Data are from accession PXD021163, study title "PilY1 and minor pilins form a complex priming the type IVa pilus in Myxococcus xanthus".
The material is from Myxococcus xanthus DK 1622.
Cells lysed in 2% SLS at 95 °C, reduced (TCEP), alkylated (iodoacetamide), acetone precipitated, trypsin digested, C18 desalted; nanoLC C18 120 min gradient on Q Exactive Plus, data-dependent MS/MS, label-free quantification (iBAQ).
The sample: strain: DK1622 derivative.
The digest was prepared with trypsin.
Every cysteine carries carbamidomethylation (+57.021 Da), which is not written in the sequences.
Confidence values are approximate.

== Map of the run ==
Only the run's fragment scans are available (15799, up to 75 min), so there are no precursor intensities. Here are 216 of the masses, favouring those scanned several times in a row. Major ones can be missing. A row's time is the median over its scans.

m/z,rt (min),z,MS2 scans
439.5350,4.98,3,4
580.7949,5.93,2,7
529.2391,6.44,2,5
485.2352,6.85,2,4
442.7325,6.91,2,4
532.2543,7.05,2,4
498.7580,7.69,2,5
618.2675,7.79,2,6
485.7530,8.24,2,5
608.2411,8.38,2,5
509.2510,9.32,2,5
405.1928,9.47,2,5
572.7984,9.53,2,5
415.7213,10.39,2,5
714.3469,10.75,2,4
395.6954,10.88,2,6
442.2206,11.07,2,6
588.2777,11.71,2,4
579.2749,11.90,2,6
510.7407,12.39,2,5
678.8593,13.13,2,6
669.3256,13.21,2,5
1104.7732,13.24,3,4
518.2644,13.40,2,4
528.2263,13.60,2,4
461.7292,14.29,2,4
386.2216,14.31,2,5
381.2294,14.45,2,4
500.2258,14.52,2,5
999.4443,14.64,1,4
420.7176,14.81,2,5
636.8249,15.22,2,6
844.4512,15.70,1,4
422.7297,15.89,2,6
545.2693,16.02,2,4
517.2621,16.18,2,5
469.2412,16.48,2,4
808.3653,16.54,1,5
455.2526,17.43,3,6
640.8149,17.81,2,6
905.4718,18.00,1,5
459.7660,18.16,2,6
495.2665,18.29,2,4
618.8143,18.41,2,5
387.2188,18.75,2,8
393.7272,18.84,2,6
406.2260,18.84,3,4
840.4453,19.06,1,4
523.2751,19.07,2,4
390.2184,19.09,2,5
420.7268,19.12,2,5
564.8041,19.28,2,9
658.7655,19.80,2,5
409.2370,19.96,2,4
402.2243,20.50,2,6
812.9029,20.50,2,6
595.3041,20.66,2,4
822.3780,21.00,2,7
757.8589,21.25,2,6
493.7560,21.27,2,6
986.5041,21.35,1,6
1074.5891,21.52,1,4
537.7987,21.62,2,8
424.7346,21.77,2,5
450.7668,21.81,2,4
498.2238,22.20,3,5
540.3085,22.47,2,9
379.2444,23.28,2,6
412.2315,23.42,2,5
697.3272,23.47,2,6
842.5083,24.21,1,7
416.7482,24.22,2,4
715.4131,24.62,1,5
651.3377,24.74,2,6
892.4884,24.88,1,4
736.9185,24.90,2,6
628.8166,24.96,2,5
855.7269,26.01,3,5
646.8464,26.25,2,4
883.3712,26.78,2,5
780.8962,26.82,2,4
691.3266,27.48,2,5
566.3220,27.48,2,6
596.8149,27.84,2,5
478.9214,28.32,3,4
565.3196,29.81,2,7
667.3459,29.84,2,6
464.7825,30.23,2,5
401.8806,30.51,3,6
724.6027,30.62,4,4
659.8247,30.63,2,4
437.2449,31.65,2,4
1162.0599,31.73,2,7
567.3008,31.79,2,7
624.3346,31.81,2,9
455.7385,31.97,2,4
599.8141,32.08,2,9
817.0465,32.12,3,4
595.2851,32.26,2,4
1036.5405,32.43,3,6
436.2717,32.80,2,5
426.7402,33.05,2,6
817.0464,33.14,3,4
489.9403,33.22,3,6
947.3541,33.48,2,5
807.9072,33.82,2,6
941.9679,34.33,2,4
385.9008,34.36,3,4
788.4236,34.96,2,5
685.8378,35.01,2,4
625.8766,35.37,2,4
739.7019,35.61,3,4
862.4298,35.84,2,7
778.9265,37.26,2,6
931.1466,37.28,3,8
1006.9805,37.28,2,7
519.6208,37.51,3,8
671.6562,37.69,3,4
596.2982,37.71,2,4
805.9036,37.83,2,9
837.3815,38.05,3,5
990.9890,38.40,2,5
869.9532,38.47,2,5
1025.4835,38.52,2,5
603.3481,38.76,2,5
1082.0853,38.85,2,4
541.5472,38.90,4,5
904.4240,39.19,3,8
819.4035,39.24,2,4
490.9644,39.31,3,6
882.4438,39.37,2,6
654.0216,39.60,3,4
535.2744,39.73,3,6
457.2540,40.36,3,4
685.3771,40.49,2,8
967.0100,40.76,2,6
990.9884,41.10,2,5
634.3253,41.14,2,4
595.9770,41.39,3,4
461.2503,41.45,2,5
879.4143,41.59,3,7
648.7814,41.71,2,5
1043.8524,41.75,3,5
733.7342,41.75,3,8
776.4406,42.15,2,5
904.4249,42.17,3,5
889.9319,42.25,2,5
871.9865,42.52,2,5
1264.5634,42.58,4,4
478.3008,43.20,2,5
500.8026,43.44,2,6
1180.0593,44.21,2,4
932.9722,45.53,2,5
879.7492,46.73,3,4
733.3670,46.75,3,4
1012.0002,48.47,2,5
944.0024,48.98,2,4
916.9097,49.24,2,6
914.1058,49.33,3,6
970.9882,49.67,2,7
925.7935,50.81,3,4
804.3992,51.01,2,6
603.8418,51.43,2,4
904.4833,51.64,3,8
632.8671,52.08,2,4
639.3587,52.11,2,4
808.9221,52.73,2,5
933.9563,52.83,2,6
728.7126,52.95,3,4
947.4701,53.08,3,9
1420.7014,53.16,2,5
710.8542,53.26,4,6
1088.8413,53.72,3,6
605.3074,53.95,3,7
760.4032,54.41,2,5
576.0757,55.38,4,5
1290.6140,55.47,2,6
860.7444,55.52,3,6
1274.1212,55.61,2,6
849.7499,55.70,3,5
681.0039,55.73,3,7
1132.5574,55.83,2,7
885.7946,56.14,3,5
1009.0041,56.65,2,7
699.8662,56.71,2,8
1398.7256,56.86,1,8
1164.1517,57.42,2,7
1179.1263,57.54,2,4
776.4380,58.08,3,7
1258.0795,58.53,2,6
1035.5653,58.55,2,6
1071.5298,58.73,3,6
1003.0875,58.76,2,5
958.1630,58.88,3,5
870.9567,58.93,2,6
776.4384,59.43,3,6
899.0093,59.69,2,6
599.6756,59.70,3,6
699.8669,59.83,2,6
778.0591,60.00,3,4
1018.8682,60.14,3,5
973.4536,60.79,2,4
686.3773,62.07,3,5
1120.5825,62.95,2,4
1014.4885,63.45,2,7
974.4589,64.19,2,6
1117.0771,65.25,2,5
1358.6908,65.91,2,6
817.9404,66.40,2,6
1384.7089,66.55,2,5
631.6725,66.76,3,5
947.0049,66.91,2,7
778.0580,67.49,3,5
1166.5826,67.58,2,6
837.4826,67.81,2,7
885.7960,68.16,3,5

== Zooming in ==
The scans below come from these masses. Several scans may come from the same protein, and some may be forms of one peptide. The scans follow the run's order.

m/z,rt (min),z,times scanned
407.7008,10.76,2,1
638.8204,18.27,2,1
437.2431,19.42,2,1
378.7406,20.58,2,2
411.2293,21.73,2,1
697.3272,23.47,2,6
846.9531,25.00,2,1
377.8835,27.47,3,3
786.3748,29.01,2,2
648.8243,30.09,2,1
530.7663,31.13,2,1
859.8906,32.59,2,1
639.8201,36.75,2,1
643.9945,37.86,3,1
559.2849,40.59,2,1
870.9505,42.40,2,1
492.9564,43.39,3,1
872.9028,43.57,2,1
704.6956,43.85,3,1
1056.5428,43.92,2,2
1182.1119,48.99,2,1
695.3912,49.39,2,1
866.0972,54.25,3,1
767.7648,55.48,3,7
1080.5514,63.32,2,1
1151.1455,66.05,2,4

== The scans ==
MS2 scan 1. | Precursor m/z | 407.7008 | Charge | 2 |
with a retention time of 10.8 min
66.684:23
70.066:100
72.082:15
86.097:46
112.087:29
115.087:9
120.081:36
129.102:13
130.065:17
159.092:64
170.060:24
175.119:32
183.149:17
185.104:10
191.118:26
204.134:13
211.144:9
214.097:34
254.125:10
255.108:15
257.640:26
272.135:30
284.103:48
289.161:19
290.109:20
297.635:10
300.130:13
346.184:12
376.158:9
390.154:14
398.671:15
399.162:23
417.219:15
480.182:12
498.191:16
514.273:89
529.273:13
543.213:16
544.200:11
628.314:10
Ion assignments:
175.119,y1 +R
289.161,y2 +N
346.184,y3 +G
417.219,y4 +A
514.273,y5 +P
257.640,y5^2
628.314,y6 +N
272.135,y2-NH3
284.103,b2-NH3
70.066,imm(P)
112.087,imm(R-NH3)
159.092,imm(W)
Proposed peptide: WNPAGNR, probability 99%
Source protein: Lipoprotein (MXAN_1981, Q1DAV7)

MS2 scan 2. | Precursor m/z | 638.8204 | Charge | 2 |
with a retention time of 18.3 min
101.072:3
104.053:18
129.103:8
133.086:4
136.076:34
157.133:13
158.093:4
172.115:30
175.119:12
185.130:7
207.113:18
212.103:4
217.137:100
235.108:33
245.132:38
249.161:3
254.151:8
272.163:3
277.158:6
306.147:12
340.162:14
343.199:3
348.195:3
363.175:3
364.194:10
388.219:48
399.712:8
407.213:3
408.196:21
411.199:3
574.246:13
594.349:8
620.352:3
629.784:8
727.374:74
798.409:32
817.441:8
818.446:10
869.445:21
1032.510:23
Ion assignments:
388.219,y4
727.374,y7 +PNQ
364.194,y7^2
798.409,y8 +A
399.712,y8^2
869.445,y9 +A
1032.510,y10 +Y
245.132,b2 +MI
408.196,b3 +Y
129.103,y1-H2O
217.137,a2
207.113,internal YA-CO
212.103,internal PN
235.108,internal YA
306.147,internal YAA
340.162,internal PNQ
348.195,internal IYA
411.199,internal APNQ
101.072,imm(Q)
104.053,imm(M)
136.076,imm(Y)
Proposed peptide: MIYAAPNQPGSK, probability 90%
Source protein: Aldehyde dehydrogenase family protein (MXAN_5040, Q1D2C8)

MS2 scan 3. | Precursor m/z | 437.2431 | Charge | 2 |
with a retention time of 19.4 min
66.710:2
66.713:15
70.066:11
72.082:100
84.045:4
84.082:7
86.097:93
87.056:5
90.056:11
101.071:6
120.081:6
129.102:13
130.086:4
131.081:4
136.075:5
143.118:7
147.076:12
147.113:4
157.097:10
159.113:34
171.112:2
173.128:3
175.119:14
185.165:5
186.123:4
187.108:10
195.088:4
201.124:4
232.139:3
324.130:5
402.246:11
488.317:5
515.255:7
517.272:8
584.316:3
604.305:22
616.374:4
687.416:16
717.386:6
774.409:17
Ion assignments:
175.119,y1 +R
232.139,y2 +G
402.246,y4 +AV
517.272,y5 +D
604.305,y6 +S
717.386,y7 +L
774.409,y8 +G
157.097,b2 +VG
129.102,a2
143.118,internal GL-CO
171.112,internal GL
173.128,internal LS-CO
201.124,internal LS
72.082,imm(V)
86.097,imm(L/I)
Proposed peptide: VGLSDAVGR, probability 99%
Source protein: ABC transporter, ATP-binding protein (MXAN_4102, Q1D4Z3)

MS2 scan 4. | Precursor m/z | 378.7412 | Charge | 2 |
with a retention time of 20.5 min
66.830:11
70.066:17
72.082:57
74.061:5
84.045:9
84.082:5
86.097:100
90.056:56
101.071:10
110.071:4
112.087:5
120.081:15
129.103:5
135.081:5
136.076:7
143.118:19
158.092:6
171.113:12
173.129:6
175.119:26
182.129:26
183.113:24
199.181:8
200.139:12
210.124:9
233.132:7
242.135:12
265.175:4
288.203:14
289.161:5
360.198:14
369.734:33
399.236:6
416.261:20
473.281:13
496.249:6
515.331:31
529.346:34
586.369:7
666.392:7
Ion assignments:
175.119,y1 +R
289.161,y3 +GG
360.198,y4 +A
473.281,y5 +L
586.369,y6 +I
171.113,b2 +VA
158.092,y1-NH3
143.118,a2
369.734,precursor-H2O^2
72.082,imm(V)
86.097,imm(L/I)
112.087,imm(R-NH3)
Proposed peptide: VAILAGGR, probability 60%; else VALIGAGR, probability 15%; else VALLGQR, probability 10%
Different peptides fit this precursor.
Source protein: ABC transporter, ATP-binding protein (MXAN_4102, Q1D4Z3), if the peptide is right

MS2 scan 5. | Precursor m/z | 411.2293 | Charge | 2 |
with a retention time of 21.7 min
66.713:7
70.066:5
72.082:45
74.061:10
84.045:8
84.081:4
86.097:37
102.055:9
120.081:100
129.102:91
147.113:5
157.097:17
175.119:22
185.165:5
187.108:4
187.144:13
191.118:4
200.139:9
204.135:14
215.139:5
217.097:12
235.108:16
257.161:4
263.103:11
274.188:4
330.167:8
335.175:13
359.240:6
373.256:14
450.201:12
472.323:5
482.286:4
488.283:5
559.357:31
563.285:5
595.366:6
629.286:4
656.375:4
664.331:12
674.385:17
Ion assignments:
175.119,y1 +R
274.188,y2 +V
373.256,y3 +V
472.323,y4 +V
559.357,y5 +S
674.385,y6 +D
263.103,b2 +FD
257.161,y2-NH3
656.375,y6-H2O
235.108,a2
187.108,internal SV
72.082,imm(V)
120.081,imm(F)
Proposed peptide: FDSVVVR, probability 99%
Source protein: Bacterial surface antigen (D15) domain-containing protein (MXAN_1188, Q1DD26)

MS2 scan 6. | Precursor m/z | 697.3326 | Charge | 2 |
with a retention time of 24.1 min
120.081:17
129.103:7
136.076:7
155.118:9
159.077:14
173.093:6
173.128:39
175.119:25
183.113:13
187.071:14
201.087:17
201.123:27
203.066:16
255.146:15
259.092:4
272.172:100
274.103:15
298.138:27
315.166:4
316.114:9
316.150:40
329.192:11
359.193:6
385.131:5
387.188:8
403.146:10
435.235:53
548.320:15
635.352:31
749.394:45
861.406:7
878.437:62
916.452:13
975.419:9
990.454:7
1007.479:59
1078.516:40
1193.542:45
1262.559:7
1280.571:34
Ion assignments:
175.119,y1 +R
272.172,y2 +P
435.235,y3 +Y
548.320,y4 +L
635.352,y5 +S
749.394,y6 +N
878.437,y7 +E
1007.479,y8 +E
1078.516,y9 +A
1193.542,y10 +D
1280.571,y11 +S
201.123,b2 +LS
316.150,b3 +D
387.188,b4 +A
255.146,y2-NH3
861.406,y7-NH3
990.454,y8-NH3
1262.559,y11-H2O
183.113,b2-H2O
298.138,b3-H2O
173.128,a2
359.193,a4
159.077,internal DA-CO
173.093,internal AE-CO
187.071,internal DA
201.087,internal AE
203.066,internal SD
259.092,internal EE
274.103,internal SDA
315.166,internal NSL
316.114,internal DAE
403.146,internal SDAE
136.076,imm(Y)
Proposed peptide: LSDAEENSLYPR, probability 99%
Source protein: Lipoprotein (MXAN_1981, Q1DAV7)

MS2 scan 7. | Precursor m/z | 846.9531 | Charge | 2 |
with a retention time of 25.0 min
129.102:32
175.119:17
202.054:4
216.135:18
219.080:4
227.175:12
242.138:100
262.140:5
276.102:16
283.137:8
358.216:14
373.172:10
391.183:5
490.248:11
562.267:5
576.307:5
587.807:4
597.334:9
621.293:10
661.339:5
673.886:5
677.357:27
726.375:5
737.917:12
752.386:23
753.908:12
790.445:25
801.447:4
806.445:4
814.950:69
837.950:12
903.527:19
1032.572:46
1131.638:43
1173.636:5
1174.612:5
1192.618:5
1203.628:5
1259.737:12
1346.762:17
Ion assignments:
175.119,y1 +R
576.307,y6
677.357,y7 +T
790.445,y8 +L
903.527,y9 +L
1032.572,y10 +E
1131.638,y11 +V
1259.737,y12 +K
1346.762,y13 +S
673.886,y13^2
737.917,y15^2 +GA
219.080,b2 +AM[+15.9949]
276.102,b3 +G
562.267,b6 +ASK
661.339,b7 +V
597.334,b7-CH4SO
726.375,b8-CH4SO
814.950,precursor-CH4SO^2
837.950,precursor-H2O^2
216.135,internal SK
227.175,internal LL
Proposed peptide: AM[+15.9949]GASKVELLTAGTTAR, probability 99%
Source protein: Lipoprotein (MXAN_6720, Q1CXN6)

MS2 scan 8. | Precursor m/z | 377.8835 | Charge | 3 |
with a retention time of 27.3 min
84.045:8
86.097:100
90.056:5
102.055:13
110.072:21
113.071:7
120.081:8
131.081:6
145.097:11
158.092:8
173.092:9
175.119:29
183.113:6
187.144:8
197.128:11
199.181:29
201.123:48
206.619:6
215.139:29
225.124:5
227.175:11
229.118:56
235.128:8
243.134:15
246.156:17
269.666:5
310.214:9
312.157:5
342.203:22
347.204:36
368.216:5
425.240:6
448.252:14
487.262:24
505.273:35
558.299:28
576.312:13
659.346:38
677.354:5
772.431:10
Relative to scan 7, the neutral mass is about 561.26 Da lighter. The peaks in common include that scan's y1, y6 and y7.
Ion assignments:
175.119,y1 +R
246.156,y2 +A
347.204,y3 +T
448.252,y4 +T
505.273,y5 +G
576.312,y6 +A
677.354,y7 +T
229.118,b2 +VE
342.203,b3 +L
158.092,y1-NH3
487.262,y5-H2O
558.299,y6-H2O
659.346,y7-H2O
772.431,y8-H2O
201.123,a2
145.097,internal TA-CO
173.092,internal TA
187.144,internal LT-CO
197.128,internal LT-H2O
199.181,internal LL-CO
215.139,internal LT
225.124,internal EL-H2O
227.175,internal LL
243.134,internal EL
84.045,imm(E-H2O)
86.097,imm(L/I)
102.055,imm(E)
Proposed peptide: VELLTAGTTAR, probability 99%
Source protein: Lipoprotein (MXAN_6720, Q1CXN6)

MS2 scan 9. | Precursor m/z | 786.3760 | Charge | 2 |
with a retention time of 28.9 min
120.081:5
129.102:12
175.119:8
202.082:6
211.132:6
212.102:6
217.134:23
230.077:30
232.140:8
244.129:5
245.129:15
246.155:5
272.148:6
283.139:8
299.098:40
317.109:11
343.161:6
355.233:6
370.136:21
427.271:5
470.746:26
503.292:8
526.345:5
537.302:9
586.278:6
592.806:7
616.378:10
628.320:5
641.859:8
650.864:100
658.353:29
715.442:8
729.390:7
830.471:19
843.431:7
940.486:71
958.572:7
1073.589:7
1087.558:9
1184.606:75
Ion assignments:
175.119,y1 +R
232.140,y2 +G
658.353,y6
729.390,y7 +A
843.431,y8 +N
940.486,y9 +P
470.746,y9^2
1087.558,y10 +F
1184.606,y11 +P
592.806,y11^2
628.320,y12^2 +A
230.077,b2 +ND
317.109,b3 +S
299.098,b3-H2O
370.136,b4-H2O
202.082,a2
212.102,internal PN
217.134,internal PF-CO
245.129,internal PF
283.139,internal PNA
120.081,imm(F)
Proposed peptide: NDSAPFPNAPVTEGR, probability 99%
Source protein: Bacterial surface antigen (D15) domain-containing protein (MXAN_1188, Q1DD26)

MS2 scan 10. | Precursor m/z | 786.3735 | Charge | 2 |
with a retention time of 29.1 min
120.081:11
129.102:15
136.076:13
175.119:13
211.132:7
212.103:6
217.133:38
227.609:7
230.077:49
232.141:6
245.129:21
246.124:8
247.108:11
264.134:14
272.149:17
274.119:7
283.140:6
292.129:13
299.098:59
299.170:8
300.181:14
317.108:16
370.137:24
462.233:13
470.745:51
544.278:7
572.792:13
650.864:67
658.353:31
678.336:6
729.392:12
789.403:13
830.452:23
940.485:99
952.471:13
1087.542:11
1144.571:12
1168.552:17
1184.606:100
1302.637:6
The same precursor as scan 9 and at about the same time. The peaks in common include that scan's y1, y2, y6, y7, y9, y9^2, y10 and y11.
Ion assignments:
175.119,y1 +R
232.141,y2 +G
462.233,y4 +TE
658.353,y6 +PV
729.392,y7 +A
940.485,y9 +PN
470.745,y9^2
1087.542,y10 +F
544.278,y10^2
1184.606,y11 +P
230.077,b2 +ND
317.108,b3 +S
299.098,b3-H2O
370.137,b4-H2O
212.103,internal PN
217.133,internal PF-CO
245.129,internal PF
283.140,internal PNA
120.081,imm(F)
Proposed peptide: NDSAPFPNAPVTEGR, probability 99%
Source protein: Bacterial surface antigen (D15) domain-containing protein (MXAN_1188, Q1DD26)

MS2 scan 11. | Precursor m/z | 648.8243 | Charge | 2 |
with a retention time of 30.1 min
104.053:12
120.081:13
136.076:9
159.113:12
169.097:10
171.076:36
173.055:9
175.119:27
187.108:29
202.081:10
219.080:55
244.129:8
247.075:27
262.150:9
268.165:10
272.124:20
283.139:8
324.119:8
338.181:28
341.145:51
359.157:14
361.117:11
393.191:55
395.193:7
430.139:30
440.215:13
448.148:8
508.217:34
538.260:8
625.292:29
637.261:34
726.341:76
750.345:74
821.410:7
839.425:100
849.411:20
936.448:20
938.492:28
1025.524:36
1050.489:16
Ion assignments:
175.119,y1 +R
338.181,y2 +Y
538.260,y4 +AE
625.292,y5 +S
726.341,y6 +T
839.425,y7 +L
938.492,y8 +V
1025.524,y9 +S
173.055,b2 +GD
272.124,b3 +V
359.157,b4 +S
821.410,y7-H2O
341.145,b4-H2O
440.215,b5-H2O
244.129,a3
159.113,internal VS-CO
169.097,internal VS-H2O
187.108,internal VS
136.076,imm(Y)
Proposed peptide: GDVSVLTSAEYR, probability 99%
Source protein: Bacterial surface antigen (D15) domain-containing protein (MXAN_1188, Q1DD26)
Looks chimeric with: DMNSVIEDMSR (2+), giving b2 247.075, y2 262.150, b3 361.117, y3 393.191, b4 448.148, y4 508.217, y5 637.261, y6 750.345, y7 849.411, y8 936.448, y9 1050.489

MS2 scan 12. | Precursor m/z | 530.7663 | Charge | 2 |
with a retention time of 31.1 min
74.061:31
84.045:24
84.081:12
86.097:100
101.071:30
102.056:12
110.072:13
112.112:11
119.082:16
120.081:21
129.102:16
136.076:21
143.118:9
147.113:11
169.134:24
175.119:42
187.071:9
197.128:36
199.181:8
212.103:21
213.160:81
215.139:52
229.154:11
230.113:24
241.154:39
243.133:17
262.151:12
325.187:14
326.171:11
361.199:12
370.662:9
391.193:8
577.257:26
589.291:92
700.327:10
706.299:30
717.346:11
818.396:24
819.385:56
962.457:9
Ion assignments:
175.119,y1 +R
361.199,y2 +W
589.291,y4 +PM
717.346,y5 +Q
818.396,y6 +T
243.133,b2 +EL
700.327,b6
326.171,b3-H2O
102.056,a1
215.139,a2
74.061,imm(T)
84.045,imm(E-H2O)
86.097,imm(L/I)
101.071,imm(Q)
Proposed peptide: ELTQPMWR, probability 99%
Source protein: Heat shock protein, HSP20 family (MXAN_1092, Q1DDC1)

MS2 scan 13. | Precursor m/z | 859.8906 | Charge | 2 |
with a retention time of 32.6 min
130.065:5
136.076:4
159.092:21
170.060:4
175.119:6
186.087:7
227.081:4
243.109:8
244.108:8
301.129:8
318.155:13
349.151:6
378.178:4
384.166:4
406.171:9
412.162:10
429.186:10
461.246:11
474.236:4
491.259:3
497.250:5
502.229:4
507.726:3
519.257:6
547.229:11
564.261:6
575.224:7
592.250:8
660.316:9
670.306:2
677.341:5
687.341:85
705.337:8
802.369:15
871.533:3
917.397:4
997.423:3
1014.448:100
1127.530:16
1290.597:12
Ion assignments:
175.119,y1 +R
461.246,y4 +GTQ
687.341,y6 +PE
802.369,y7 +D
1014.448,y9 +PD
507.726,y9^2
1127.530,y10 +L
1290.597,y11 +Y
244.108,b2 +WG
301.129,b3 +G
429.186,b4 +Q
592.250,b5 +Y
705.337,b6 +L
997.423,y9-NH3
412.162,b4-NH3
575.224,b5-NH3
677.341,a6
186.087,internal GQ
243.109,internal GGQ
349.151,internal GQY
406.171,internal GGQY
136.076,imm(Y)
159.092,imm(W)
Proposed peptide: WGGQYLPDDPEGTQR, probability 99%
Source protein: Bacterial surface antigen (D15) domain-containing protein (MXAN_1188, Q1DD26)

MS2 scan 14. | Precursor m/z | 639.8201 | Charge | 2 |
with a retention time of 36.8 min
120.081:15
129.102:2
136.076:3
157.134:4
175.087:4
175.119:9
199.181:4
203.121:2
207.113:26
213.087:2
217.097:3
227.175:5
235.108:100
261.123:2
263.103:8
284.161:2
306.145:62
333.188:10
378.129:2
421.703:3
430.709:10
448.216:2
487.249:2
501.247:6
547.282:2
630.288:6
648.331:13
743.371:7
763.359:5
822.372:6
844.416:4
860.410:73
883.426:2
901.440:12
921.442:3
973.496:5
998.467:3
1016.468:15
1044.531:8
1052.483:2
Ion assignments:
175.119,y1 +R
333.188,y3 +AS
448.216,y4 +D
547.282,y5 +V
648.331,y6 +T
763.359,y7 +D
860.410,y8 +P
430.709,y8^2
973.496,y9 +L
487.249,y9^2
1044.531,y10 +A
235.108,b2 +SF
306.145,b3 +A
421.703,y8-H2O^2
217.097,b2-H2O
207.113,a2
213.087,internal PD
120.081,imm(F)
Proposed peptide: SFALPDTVDASR, probability 99%
Source protein: Heat shock protein, HSP20 family (MXAN_1092, Q1DDC1)

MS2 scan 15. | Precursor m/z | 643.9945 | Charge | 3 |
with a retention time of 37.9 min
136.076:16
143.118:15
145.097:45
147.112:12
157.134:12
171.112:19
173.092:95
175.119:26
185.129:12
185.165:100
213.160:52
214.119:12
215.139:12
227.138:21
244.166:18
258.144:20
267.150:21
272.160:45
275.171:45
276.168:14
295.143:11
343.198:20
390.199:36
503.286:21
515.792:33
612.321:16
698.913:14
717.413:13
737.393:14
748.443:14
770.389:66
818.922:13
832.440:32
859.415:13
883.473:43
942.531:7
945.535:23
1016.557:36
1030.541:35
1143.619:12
Ion assignments:
175.119,y1 +R
276.168,y2 +T
612.321,y5 +AQH
770.389,y7 +GT
883.473,y8 +L
1030.541,y9 +F
1143.619,y10 +L
859.415,y16^2
213.160,b2 +VL
185.165,a2
272.160,internal LAS
343.198,internal LGTA
Proposed peptide: VLASGEDDLFLGTAQHTR, probability 90%
Source protein: Tetratricopeptide repeat protein (MXAN_0945, Q1DDR7)

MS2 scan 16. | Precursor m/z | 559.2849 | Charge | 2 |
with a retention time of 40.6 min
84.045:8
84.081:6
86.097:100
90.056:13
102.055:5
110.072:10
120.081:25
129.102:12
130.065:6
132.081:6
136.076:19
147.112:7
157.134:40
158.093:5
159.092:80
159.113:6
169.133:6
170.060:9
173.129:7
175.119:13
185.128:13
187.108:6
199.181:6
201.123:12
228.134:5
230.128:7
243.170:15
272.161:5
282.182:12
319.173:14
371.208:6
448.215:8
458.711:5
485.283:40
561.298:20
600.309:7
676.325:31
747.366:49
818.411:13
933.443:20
Ion assignments:
175.119,y1 +R
319.173,y3 +SG
448.215,y4 +E
561.298,y5 +L
676.325,y6 +D
747.366,y7 +A
933.443,y8 +W
185.128,b2 +AL
371.208,b3 +W
158.093,y1-NH3
458.711,y8-NH3^2
157.134,a2
84.045,imm(E-H2O)
86.097,imm(L/I)
102.055,imm(E)
159.092,imm(W)
Proposed peptide: ALWADLESGR, probability 99%
Source protein: Uncharacterized protein (MXAN_4023, Q1D571)

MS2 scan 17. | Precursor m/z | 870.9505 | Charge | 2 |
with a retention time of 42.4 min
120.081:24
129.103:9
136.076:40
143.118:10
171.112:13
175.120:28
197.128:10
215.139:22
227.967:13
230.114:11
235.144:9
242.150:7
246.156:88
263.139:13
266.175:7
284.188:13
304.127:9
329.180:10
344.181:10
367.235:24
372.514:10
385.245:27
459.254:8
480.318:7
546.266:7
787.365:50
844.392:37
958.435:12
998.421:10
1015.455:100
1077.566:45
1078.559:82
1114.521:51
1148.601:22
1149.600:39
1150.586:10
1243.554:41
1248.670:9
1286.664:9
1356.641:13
Ion assignments:
175.120,y1 +R
246.156,y2 +A
546.266,y6
787.365,y9 +PGS
844.392,y10 +G
958.435,y11 +N
1015.455,y12 +G
1114.521,y13 +V
1243.554,y14 +E
1356.641,y15 +L
171.112,b2 +GL
385.245,b4 +LT
998.421,y12-NH3
367.235,b4-H2O
480.318,b5-H2O
1248.670,b14-H2O
143.118,a2
197.128,internal LT-H2O
215.139,internal LT
344.181,internal TLE
Proposed peptide: GLLTLEVGNGPGSAGGDAR, probability 99%
Source protein: Bacterial surface antigen (D15) domain-containing protein (MXAN_1188, Q1DD26)

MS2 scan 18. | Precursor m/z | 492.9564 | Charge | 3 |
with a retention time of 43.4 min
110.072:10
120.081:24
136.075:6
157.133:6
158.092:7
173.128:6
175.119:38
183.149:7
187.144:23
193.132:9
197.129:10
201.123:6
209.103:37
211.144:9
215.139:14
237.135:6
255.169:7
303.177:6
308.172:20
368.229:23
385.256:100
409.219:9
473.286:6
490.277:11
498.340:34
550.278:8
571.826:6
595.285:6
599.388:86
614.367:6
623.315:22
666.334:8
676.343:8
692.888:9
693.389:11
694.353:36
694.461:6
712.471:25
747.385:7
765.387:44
Ion assignments:
175.119,y1 +R
385.256,y3 +PL
193.132,y3^2
498.340,y4 +I
599.388,y5 +T
712.471,y6 +L
209.103,b2 +AH
308.172,b3 +V
409.219,b4 +T
623.315,b6 +VD
694.353,b7 +A
765.387,b8 +A
158.092,y1-NH3
368.229,y3-NH3
694.461,y6-H2O
490.277,b5-H2O
676.343,b7-H2O
747.385,b8-H2O
173.128,internal VT-CO
183.149,internal IP-CO
187.144,internal LT-CO
197.129,internal LT-H2O
201.123,internal VT
211.144,internal IP
215.139,internal LT
237.135,internal HV
110.072,imm(H)
Proposed peptide: AHVTVDAALTIPLR, probability 99%
Source protein: Bacterial surface antigen (D15) domain-containing protein (MXAN_1188, Q1DD26)

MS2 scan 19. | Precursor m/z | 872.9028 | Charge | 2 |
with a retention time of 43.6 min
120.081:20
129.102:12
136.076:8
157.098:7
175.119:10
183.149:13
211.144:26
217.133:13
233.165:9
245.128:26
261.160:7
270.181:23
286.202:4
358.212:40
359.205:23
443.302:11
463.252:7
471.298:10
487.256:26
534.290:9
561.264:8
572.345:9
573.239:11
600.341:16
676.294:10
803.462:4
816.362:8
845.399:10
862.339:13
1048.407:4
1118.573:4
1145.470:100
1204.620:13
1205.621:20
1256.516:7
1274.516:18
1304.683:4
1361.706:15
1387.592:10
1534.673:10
Ion assignments:
175.119,y1 +R
359.205,y3 +SP
561.264,y5 +SD
676.294,y6 +D
1048.407,y10
1145.470,y11 +P
573.239,y11^2
1274.516,y12 +E
1387.592,y13 +L
1534.673,y14 +F
816.362,y15^2 +P
211.144,b2 +LP
358.212,b3 +F
471.298,b4 +L
600.341,b5 +E
1256.516,y12-H2O
183.149,a2
443.302,a4
572.345,a5
217.133,internal PF-CO
233.165,internal FL-CO
245.128,internal PF
261.160,internal FL
487.256,internal PFLE
120.081,imm(F)
Proposed peptide: LPFLEPADADDSDSPR, probability 99%
Source protein: Bacterial surface antigen (D15) domain-containing protein (MXAN_1188, Q1DD26)
Looks chimeric with: GVLLGVSAQDGLVASQTK (2+), giving b2 157.098, b3 270.181, y4 463.252, y5 534.290, y8 803.462, y12 1204.620

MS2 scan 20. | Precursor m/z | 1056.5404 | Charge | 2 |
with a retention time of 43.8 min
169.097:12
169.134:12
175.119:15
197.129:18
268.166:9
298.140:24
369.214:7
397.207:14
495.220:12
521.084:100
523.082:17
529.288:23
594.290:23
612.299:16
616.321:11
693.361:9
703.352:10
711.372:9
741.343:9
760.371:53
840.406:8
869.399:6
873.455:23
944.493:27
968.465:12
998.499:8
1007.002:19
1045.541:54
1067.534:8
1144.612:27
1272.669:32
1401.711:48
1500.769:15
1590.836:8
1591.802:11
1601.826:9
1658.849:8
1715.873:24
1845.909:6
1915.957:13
Ion assignments:
175.119,y1 +R
529.288,y4 +PAW
616.321,y5 +S
703.352,y6 +S
760.371,y7 +G
873.455,y8 +L
944.493,y9 +A
1045.541,y10 +T
1144.612,y11 +V
1272.669,y12 +Q
1401.711,y13 +E
1500.769,y14 +V
1601.826,y15 +T
1658.849,y16 +G
1715.873,y17 +G
1915.957,y19 +AE
1007.002,y20^2 +P
197.129,b2 +VP
268.166,b3 +A
397.207,b4 +E
612.299,b7 +GGT
711.372,b8 +V
840.406,b9 +E
968.465,b10 +Q
1067.534,b11 +V
998.499,y20-NH3^2
594.290,b7-H2O
693.361,b8-H2O
169.134,a2
369.214,a4
169.097,internal PA
298.140,internal PAE
Proposed peptide: VPAEGGTVEQVTALGSSPAWR, probability 99%
Source protein: Lipoprotein (MXAN_1981, Q1DAV7)

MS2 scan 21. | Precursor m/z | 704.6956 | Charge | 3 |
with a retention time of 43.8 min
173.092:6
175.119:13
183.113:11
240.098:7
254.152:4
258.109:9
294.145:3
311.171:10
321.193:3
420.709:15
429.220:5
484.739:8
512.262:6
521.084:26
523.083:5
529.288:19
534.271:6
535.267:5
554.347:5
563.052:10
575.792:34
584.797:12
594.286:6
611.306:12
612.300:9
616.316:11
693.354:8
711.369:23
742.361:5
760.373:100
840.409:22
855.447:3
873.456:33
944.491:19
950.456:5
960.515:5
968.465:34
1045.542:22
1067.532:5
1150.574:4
The same neutral mass as scan 20, in a different charge state and at about the same time. Recurring here: scan 20's b11, y1, y4, y5, y7, y8, y9 and y10.
Ion assignments:
175.119,y1 +R
529.288,y4 +PAW
616.316,y5 +S
760.373,y7 +GS
873.456,y8 +L
944.491,y9 +A
1045.542,y10 +T
612.300,b7
711.369,b8 +V
840.409,b9 +E
968.465,b10 +Q
1067.532,b11 +V
512.262,y4-NH3
742.361,y7-H2O
855.447,y8-H2O
594.286,b7-H2O
693.354,b8-H2O
950.456,b10-H2O
1150.574,b12-H2O
173.092,internal TA
240.098,internal EQ-H2O
258.109,internal EQ
Proposed peptide: VPAEGGTVEQVTALGSSPAWR, probability 95%
Source protein: Lipoprotein (MXAN_1981, Q1DAV7)

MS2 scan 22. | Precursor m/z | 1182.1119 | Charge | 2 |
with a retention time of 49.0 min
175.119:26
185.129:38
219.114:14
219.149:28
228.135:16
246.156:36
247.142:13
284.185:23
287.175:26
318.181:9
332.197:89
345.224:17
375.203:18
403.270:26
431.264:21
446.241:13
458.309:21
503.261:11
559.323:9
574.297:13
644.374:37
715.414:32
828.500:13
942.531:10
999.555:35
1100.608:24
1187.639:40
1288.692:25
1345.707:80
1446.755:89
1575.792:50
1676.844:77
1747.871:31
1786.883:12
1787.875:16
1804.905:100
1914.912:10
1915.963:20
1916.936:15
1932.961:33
Ion assignments:
175.119,y1 +R
246.156,y2 +A
345.224,y3 +V
458.309,y4 +L
644.374,y6 +GE
715.414,y7 +A
828.500,y8 +L
942.531,y9 +N
999.555,y10 +G
1100.608,y11 +T
1187.639,y12 +S
1288.692,y13 +T
1345.707,y14 +G
1446.755,y15 +T
1575.792,y16 +E
1676.844,y17 +T
1747.871,y18 +A
1804.905,y19 +G
1932.961,y20 +Q
185.129,b2 +IA
332.197,b3 +F
431.264,b4 +V
559.323,b5 +Q
1786.883,y19-H2O
1787.875,y19-NH3
403.270,a4
219.114,internal AF
219.149,internal FV-CO
228.135,internal VQ
247.142,internal FV
318.181,internal AFV
375.203,internal FVQ
446.241,internal AFVQ
Proposed peptide: IAFVQGATETGTSTGNLAGELVAR, probability 99%
Source protein: Lipoprotein (MXAN_1981, Q1DAV7)

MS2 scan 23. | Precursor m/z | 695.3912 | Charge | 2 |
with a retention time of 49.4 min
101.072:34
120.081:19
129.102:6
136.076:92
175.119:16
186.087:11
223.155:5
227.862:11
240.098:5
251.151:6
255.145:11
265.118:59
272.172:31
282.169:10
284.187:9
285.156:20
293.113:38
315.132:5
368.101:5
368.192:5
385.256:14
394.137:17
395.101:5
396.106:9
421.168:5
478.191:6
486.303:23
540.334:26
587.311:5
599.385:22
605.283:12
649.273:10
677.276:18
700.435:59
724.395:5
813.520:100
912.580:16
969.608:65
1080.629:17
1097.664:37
Ion assignments:
175.119,y1 +R
272.172,y2 +P
385.256,y3 +L
486.303,y4 +T
599.385,y5 +L
700.435,y6 +T
813.520,y7 +L
912.580,y8 +V
969.608,y9 +G
1097.664,y10 +Q
293.113,b2 +YE
421.168,b3 +Q
478.191,b4 +G
255.145,y2-NH3
1080.629,y10-NH3
540.334,y10-H2O^2
265.118,a2
186.087,internal QG
285.156,internal QGV
315.132,internal EQG
101.072,imm(Q)
136.076,imm(Y)
Proposed peptide: YEQGVLTLTLPR, probability 99%
Source protein: Heat shock protein, HSP20 family (MXAN_1092, Q1DDC1)

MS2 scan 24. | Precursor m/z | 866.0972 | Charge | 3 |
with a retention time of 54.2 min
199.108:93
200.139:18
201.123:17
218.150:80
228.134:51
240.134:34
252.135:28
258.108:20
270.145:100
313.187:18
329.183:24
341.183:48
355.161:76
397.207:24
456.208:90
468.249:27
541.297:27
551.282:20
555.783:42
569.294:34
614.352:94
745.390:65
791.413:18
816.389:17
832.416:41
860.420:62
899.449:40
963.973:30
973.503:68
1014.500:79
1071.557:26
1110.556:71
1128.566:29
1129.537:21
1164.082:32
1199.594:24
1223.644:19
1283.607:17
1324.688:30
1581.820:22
Ion assignments:
218.150,y2 +AK
614.352,y6
745.390,y7 +M
860.420,y8 +D
973.503,y9 +L
1110.556,y10 +H
555.783,y10^2
1223.644,y11 +L
1324.688,y12 +T
1581.820,y15 +SGL
791.413,y15^2
899.449,y17^2 +SE
963.973,y18^2 +E
1014.500,y19^2 +T
1128.566,y21^2 +DI
1164.082,y22^2 +A
1199.594,y23^2 +A
832.416,y24^3 +P
199.108,b2 +TP
270.145,b3 +A
341.183,b4 +A
456.208,b5 +D
569.294,b6 +I
200.139,y2-H2O
201.123,y2-NH3
329.183,y3-H2O
252.135,b3-H2O
551.282,b6-H2O
313.187,a4
541.297,a6
240.134,internal PAA
258.108,internal AAD
355.161,internal PAAD
397.207,internal PGLE
468.249,internal PAADI
Proposed peptide: TPAADITESESGLTLHLDMPGLEAK, probability 99%
Source protein: Heat shock protein, HSP20 family (MXAN_1092, Q1DDC1)

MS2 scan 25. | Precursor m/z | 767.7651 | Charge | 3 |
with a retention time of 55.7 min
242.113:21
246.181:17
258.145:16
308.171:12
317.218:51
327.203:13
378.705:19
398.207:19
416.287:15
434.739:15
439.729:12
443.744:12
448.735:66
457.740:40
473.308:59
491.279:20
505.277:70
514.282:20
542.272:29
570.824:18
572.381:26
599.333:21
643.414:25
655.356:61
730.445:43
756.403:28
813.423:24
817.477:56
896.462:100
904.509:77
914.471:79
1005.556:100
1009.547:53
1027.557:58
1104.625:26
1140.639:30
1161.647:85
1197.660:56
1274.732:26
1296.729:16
Ion assignments:
246.181,y2 +VK
317.218,y3 +A
416.287,y4 +V
473.308,y5 +G
572.381,y6 +V
643.414,y7 +A
730.445,y8 +S
817.477,y9 +S
904.509,y10 +S
1005.556,y11 +T
1104.625,y12 +V
1161.647,y13 +G
1274.732,y14 +I
308.171,b3 +HGI
542.272,b5 +YA
655.356,b6 +L
756.403,b7 +T
378.705,b7^2
813.423,b8 +G
914.471,b9 +T
457.740,b9^2
1027.557,b10 +I
514.282,b10^2
1140.639,b11 +I
570.824,b11^2
1197.660,b12 +G
599.333,b12^2
1296.729,b13 +V
398.207,b8-H2O^2
896.462,b9-H2O
448.735,b9-H2O^2
1009.547,b10-H2O
505.277,b10-H2O^2
258.145,internal GVT
327.203,internal AVGV
Proposed peptide: HGIYALTGTIIGVTSSSAVGVAVK, probability 99%
Source protein: Lipoprotein (MXAN_6720, Q1CXN6)

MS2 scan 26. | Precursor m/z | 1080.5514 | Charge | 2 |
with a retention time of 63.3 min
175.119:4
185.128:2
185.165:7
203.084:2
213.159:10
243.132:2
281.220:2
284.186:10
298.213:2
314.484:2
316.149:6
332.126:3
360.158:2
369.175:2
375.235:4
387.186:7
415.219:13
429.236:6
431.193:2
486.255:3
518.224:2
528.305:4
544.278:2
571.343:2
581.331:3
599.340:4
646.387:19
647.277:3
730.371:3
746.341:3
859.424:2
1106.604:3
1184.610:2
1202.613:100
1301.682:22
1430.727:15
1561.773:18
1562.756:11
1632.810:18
Ion assignments:
175.119,y1 +R
375.235,y3 +SL
646.387,y6 +TGL
1202.613,y11
1301.682,y12 +V
1430.727,y13 +E
1561.773,y14 +M
1632.810,y15 +A
213.159,b2 +LV
415.219,b4 +SD
528.305,b5 +I
599.340,b6 +A
730.371,b7 +M
859.424,b8 +E
544.278,y10-H2O^2
1184.610,y11-H2O
581.331,b6-H2O
185.165,a2
571.343,a6
185.128,internal IA
203.084,internal AM
316.149,internal SDI
332.126,internal AME
360.158,internal MEV
387.186,internal SDIA
431.193,internal DIAM
Proposed peptide: LVSDIAMEVPTGWDTGLSLR, probability 99%
Source protein: Bacterial surface antigen (D15) domain-containing protein (MXAN_1188, Q1DD26)

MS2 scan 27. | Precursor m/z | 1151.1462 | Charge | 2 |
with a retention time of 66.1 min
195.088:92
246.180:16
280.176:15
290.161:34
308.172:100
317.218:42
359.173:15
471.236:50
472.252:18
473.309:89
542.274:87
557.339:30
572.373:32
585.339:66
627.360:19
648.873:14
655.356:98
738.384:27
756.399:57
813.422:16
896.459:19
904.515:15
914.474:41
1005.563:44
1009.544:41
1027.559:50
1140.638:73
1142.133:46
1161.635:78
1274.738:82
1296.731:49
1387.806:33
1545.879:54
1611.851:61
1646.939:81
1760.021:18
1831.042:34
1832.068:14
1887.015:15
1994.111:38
Same neutral mass as scan 25, in a different charge state, but 10 min later. The peaks in common include that scan's y2, y3, y5, y6, y10, y11, y13 and y14.
Ion assignments:
246.180,y2 +VK
317.218,y3 +A
473.309,y5 +GV
572.373,y6 +V
904.515,y10
1005.563,y11 +T
1161.635,y13 +GV
1274.738,y14 +I
1387.806,y15 +I
1545.879,y17 +GT
1646.939,y18 +T
1760.021,y19 +L
1831.042,y20 +A
1994.111,y21 +Y
195.088,b2 +HG
308.172,b3 +I
471.236,b4 +Y
542.274,b5 +A
655.356,b6 +L
756.399,b7 +T
813.422,b8 +G
914.474,b9 +T
1027.559,b10 +I
1140.638,b11 +I
1296.731,b13 +GV
648.873,b13^2
290.161,b3-H2O
738.384,b7-H2O
896.459,b9-H2O
1009.544,b10-H2O
280.176,a3
627.360,a6
1142.133,precursor-H2O^2
Proposed peptide: HGIYALTGTIIGVTSSSAVGVAVK, probability 99%
Source protein: Lipoprotein (MXAN_6720, Q1CXN6)

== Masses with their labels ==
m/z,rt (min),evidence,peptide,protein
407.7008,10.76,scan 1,WNPAGNR,Lipoprotein (Q1DAV7)
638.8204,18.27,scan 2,MIYAAPNQPGSK,Aldehyde dehydrogenase family protein (Q1D2C8)
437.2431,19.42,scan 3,VGLSDAVGR,"ABC transporter, ATP-binding protein (Q1D4Z3)"
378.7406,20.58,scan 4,VAILAGGR (uncertain),"ABC transporter, ATP-binding protein (Q1D4Z3), if the peptide is right"
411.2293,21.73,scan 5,FDSVVVR,Bacterial surface antigen (D15) domain-containing protein (Q1DD26)
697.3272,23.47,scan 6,LSDAEENSLYPR,Lipoprotein (Q1DAV7)
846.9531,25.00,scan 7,AM[+15.9949]GASKVELLTAGTTAR,Lipoprotein (Q1CXN6)
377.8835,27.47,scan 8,VELLTAGTTAR,Lipoprotein (Q1CXN6)
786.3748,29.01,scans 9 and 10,NDSAPFPNAPVTEGR,Bacterial surface antigen (D15) domain-containing protein (Q1DD26)
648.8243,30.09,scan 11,GDVSVLTSAEYR,Bacterial surface antigen (D15) domain-containing protein (Q1DD26)
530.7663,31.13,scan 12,ELTQPMWR,"Heat shock protein, HSP20 family (Q1DDC1)"
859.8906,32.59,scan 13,WGGQYLPDDPEGTQR,Bacterial surface antigen (D15) domain-containing protein (Q1DD26)
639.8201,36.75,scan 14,SFALPDTVDASR,"Heat shock protein, HSP20 family (Q1DDC1)"
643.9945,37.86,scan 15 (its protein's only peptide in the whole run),VLASGEDDLFLGTAQHTR,Tetratricopeptide repeat protein (Q1DDR7) (rests on one peptide)
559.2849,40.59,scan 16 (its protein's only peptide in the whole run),ALWADLESGR,Uncharacterized protein (Q1D571) (rests on one peptide)
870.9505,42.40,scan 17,GLLTLEVGNGPGSAGGDAR,Bacterial surface antigen (D15) domain-containing protein (Q1DD26)
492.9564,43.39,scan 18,AHVTVDAALTIPLR,Bacterial surface antigen (D15) domain-containing protein (Q1DD26)
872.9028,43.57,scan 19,LPFLEPADADDSDSPR,Bacterial surface antigen (D15) domain-containing protein (Q1DD26)
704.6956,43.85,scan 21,VPAEGGTVEQVTALGSSPAWR,Lipoprotein (Q1DAV7)
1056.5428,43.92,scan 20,VPAEGGTVEQVTALGSSPAWR,Lipoprotein (Q1DAV7)
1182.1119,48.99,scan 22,IAFVQGATETGTSTGNLAGELVAR,Lipoprotein (Q1DAV7)
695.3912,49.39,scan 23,YEQGVLTLTLPR,"Heat shock protein, HSP20 family (Q1DDC1)"
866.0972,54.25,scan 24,TPAADITESESGLTLHLDMPGLEAK,"Heat shock protein, HSP20 family (Q1DDC1)"
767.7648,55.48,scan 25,HGIYALTGTIIGVTSSSAVGVAVK,Lipoprotein (Q1CXN6)
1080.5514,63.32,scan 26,LVSDIAMEVPTGWDTGLSLR,Bacterial surface antigen (D15) domain-containing protein (Q1DD26)
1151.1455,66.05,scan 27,HGIYALTGTIIGVTSSSAVGVAVK,Lipoprotein (Q1CXN6)

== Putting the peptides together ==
- Scans 1, 6, 20, 21 and 22: 4 peptides of Lipoprotein (MXAN_1981, Q1DAV7). These scans cover residues 164-206 and 256-276 of its 497 residues.
- Scans 5, 9, 10, 11, 13, 17, 18, 19 and 26: 8 peptides of Bacterial surface antigen (D15) domain-containing protein (MXAN_1188, Q1DD26). These scans cover residues 359-374, 479-507, 608-629, 668-686, 690-709 and 742-753 of its 815 residues.
- Scans 7, 8, 25 and 27: 3 peptides of Lipoprotein (MXAN_6720, Q1CXN6). These scans cover residues 75-115 of its 115 residues.
- Scans 12, 14, 23 and 24: 4 peptides of Heat shock protein, HSP20 family (MXAN_1092, Q1DDC1). These scans cover residues 26-33, 40-64, 105-116 and 121-132 of its 147 residues.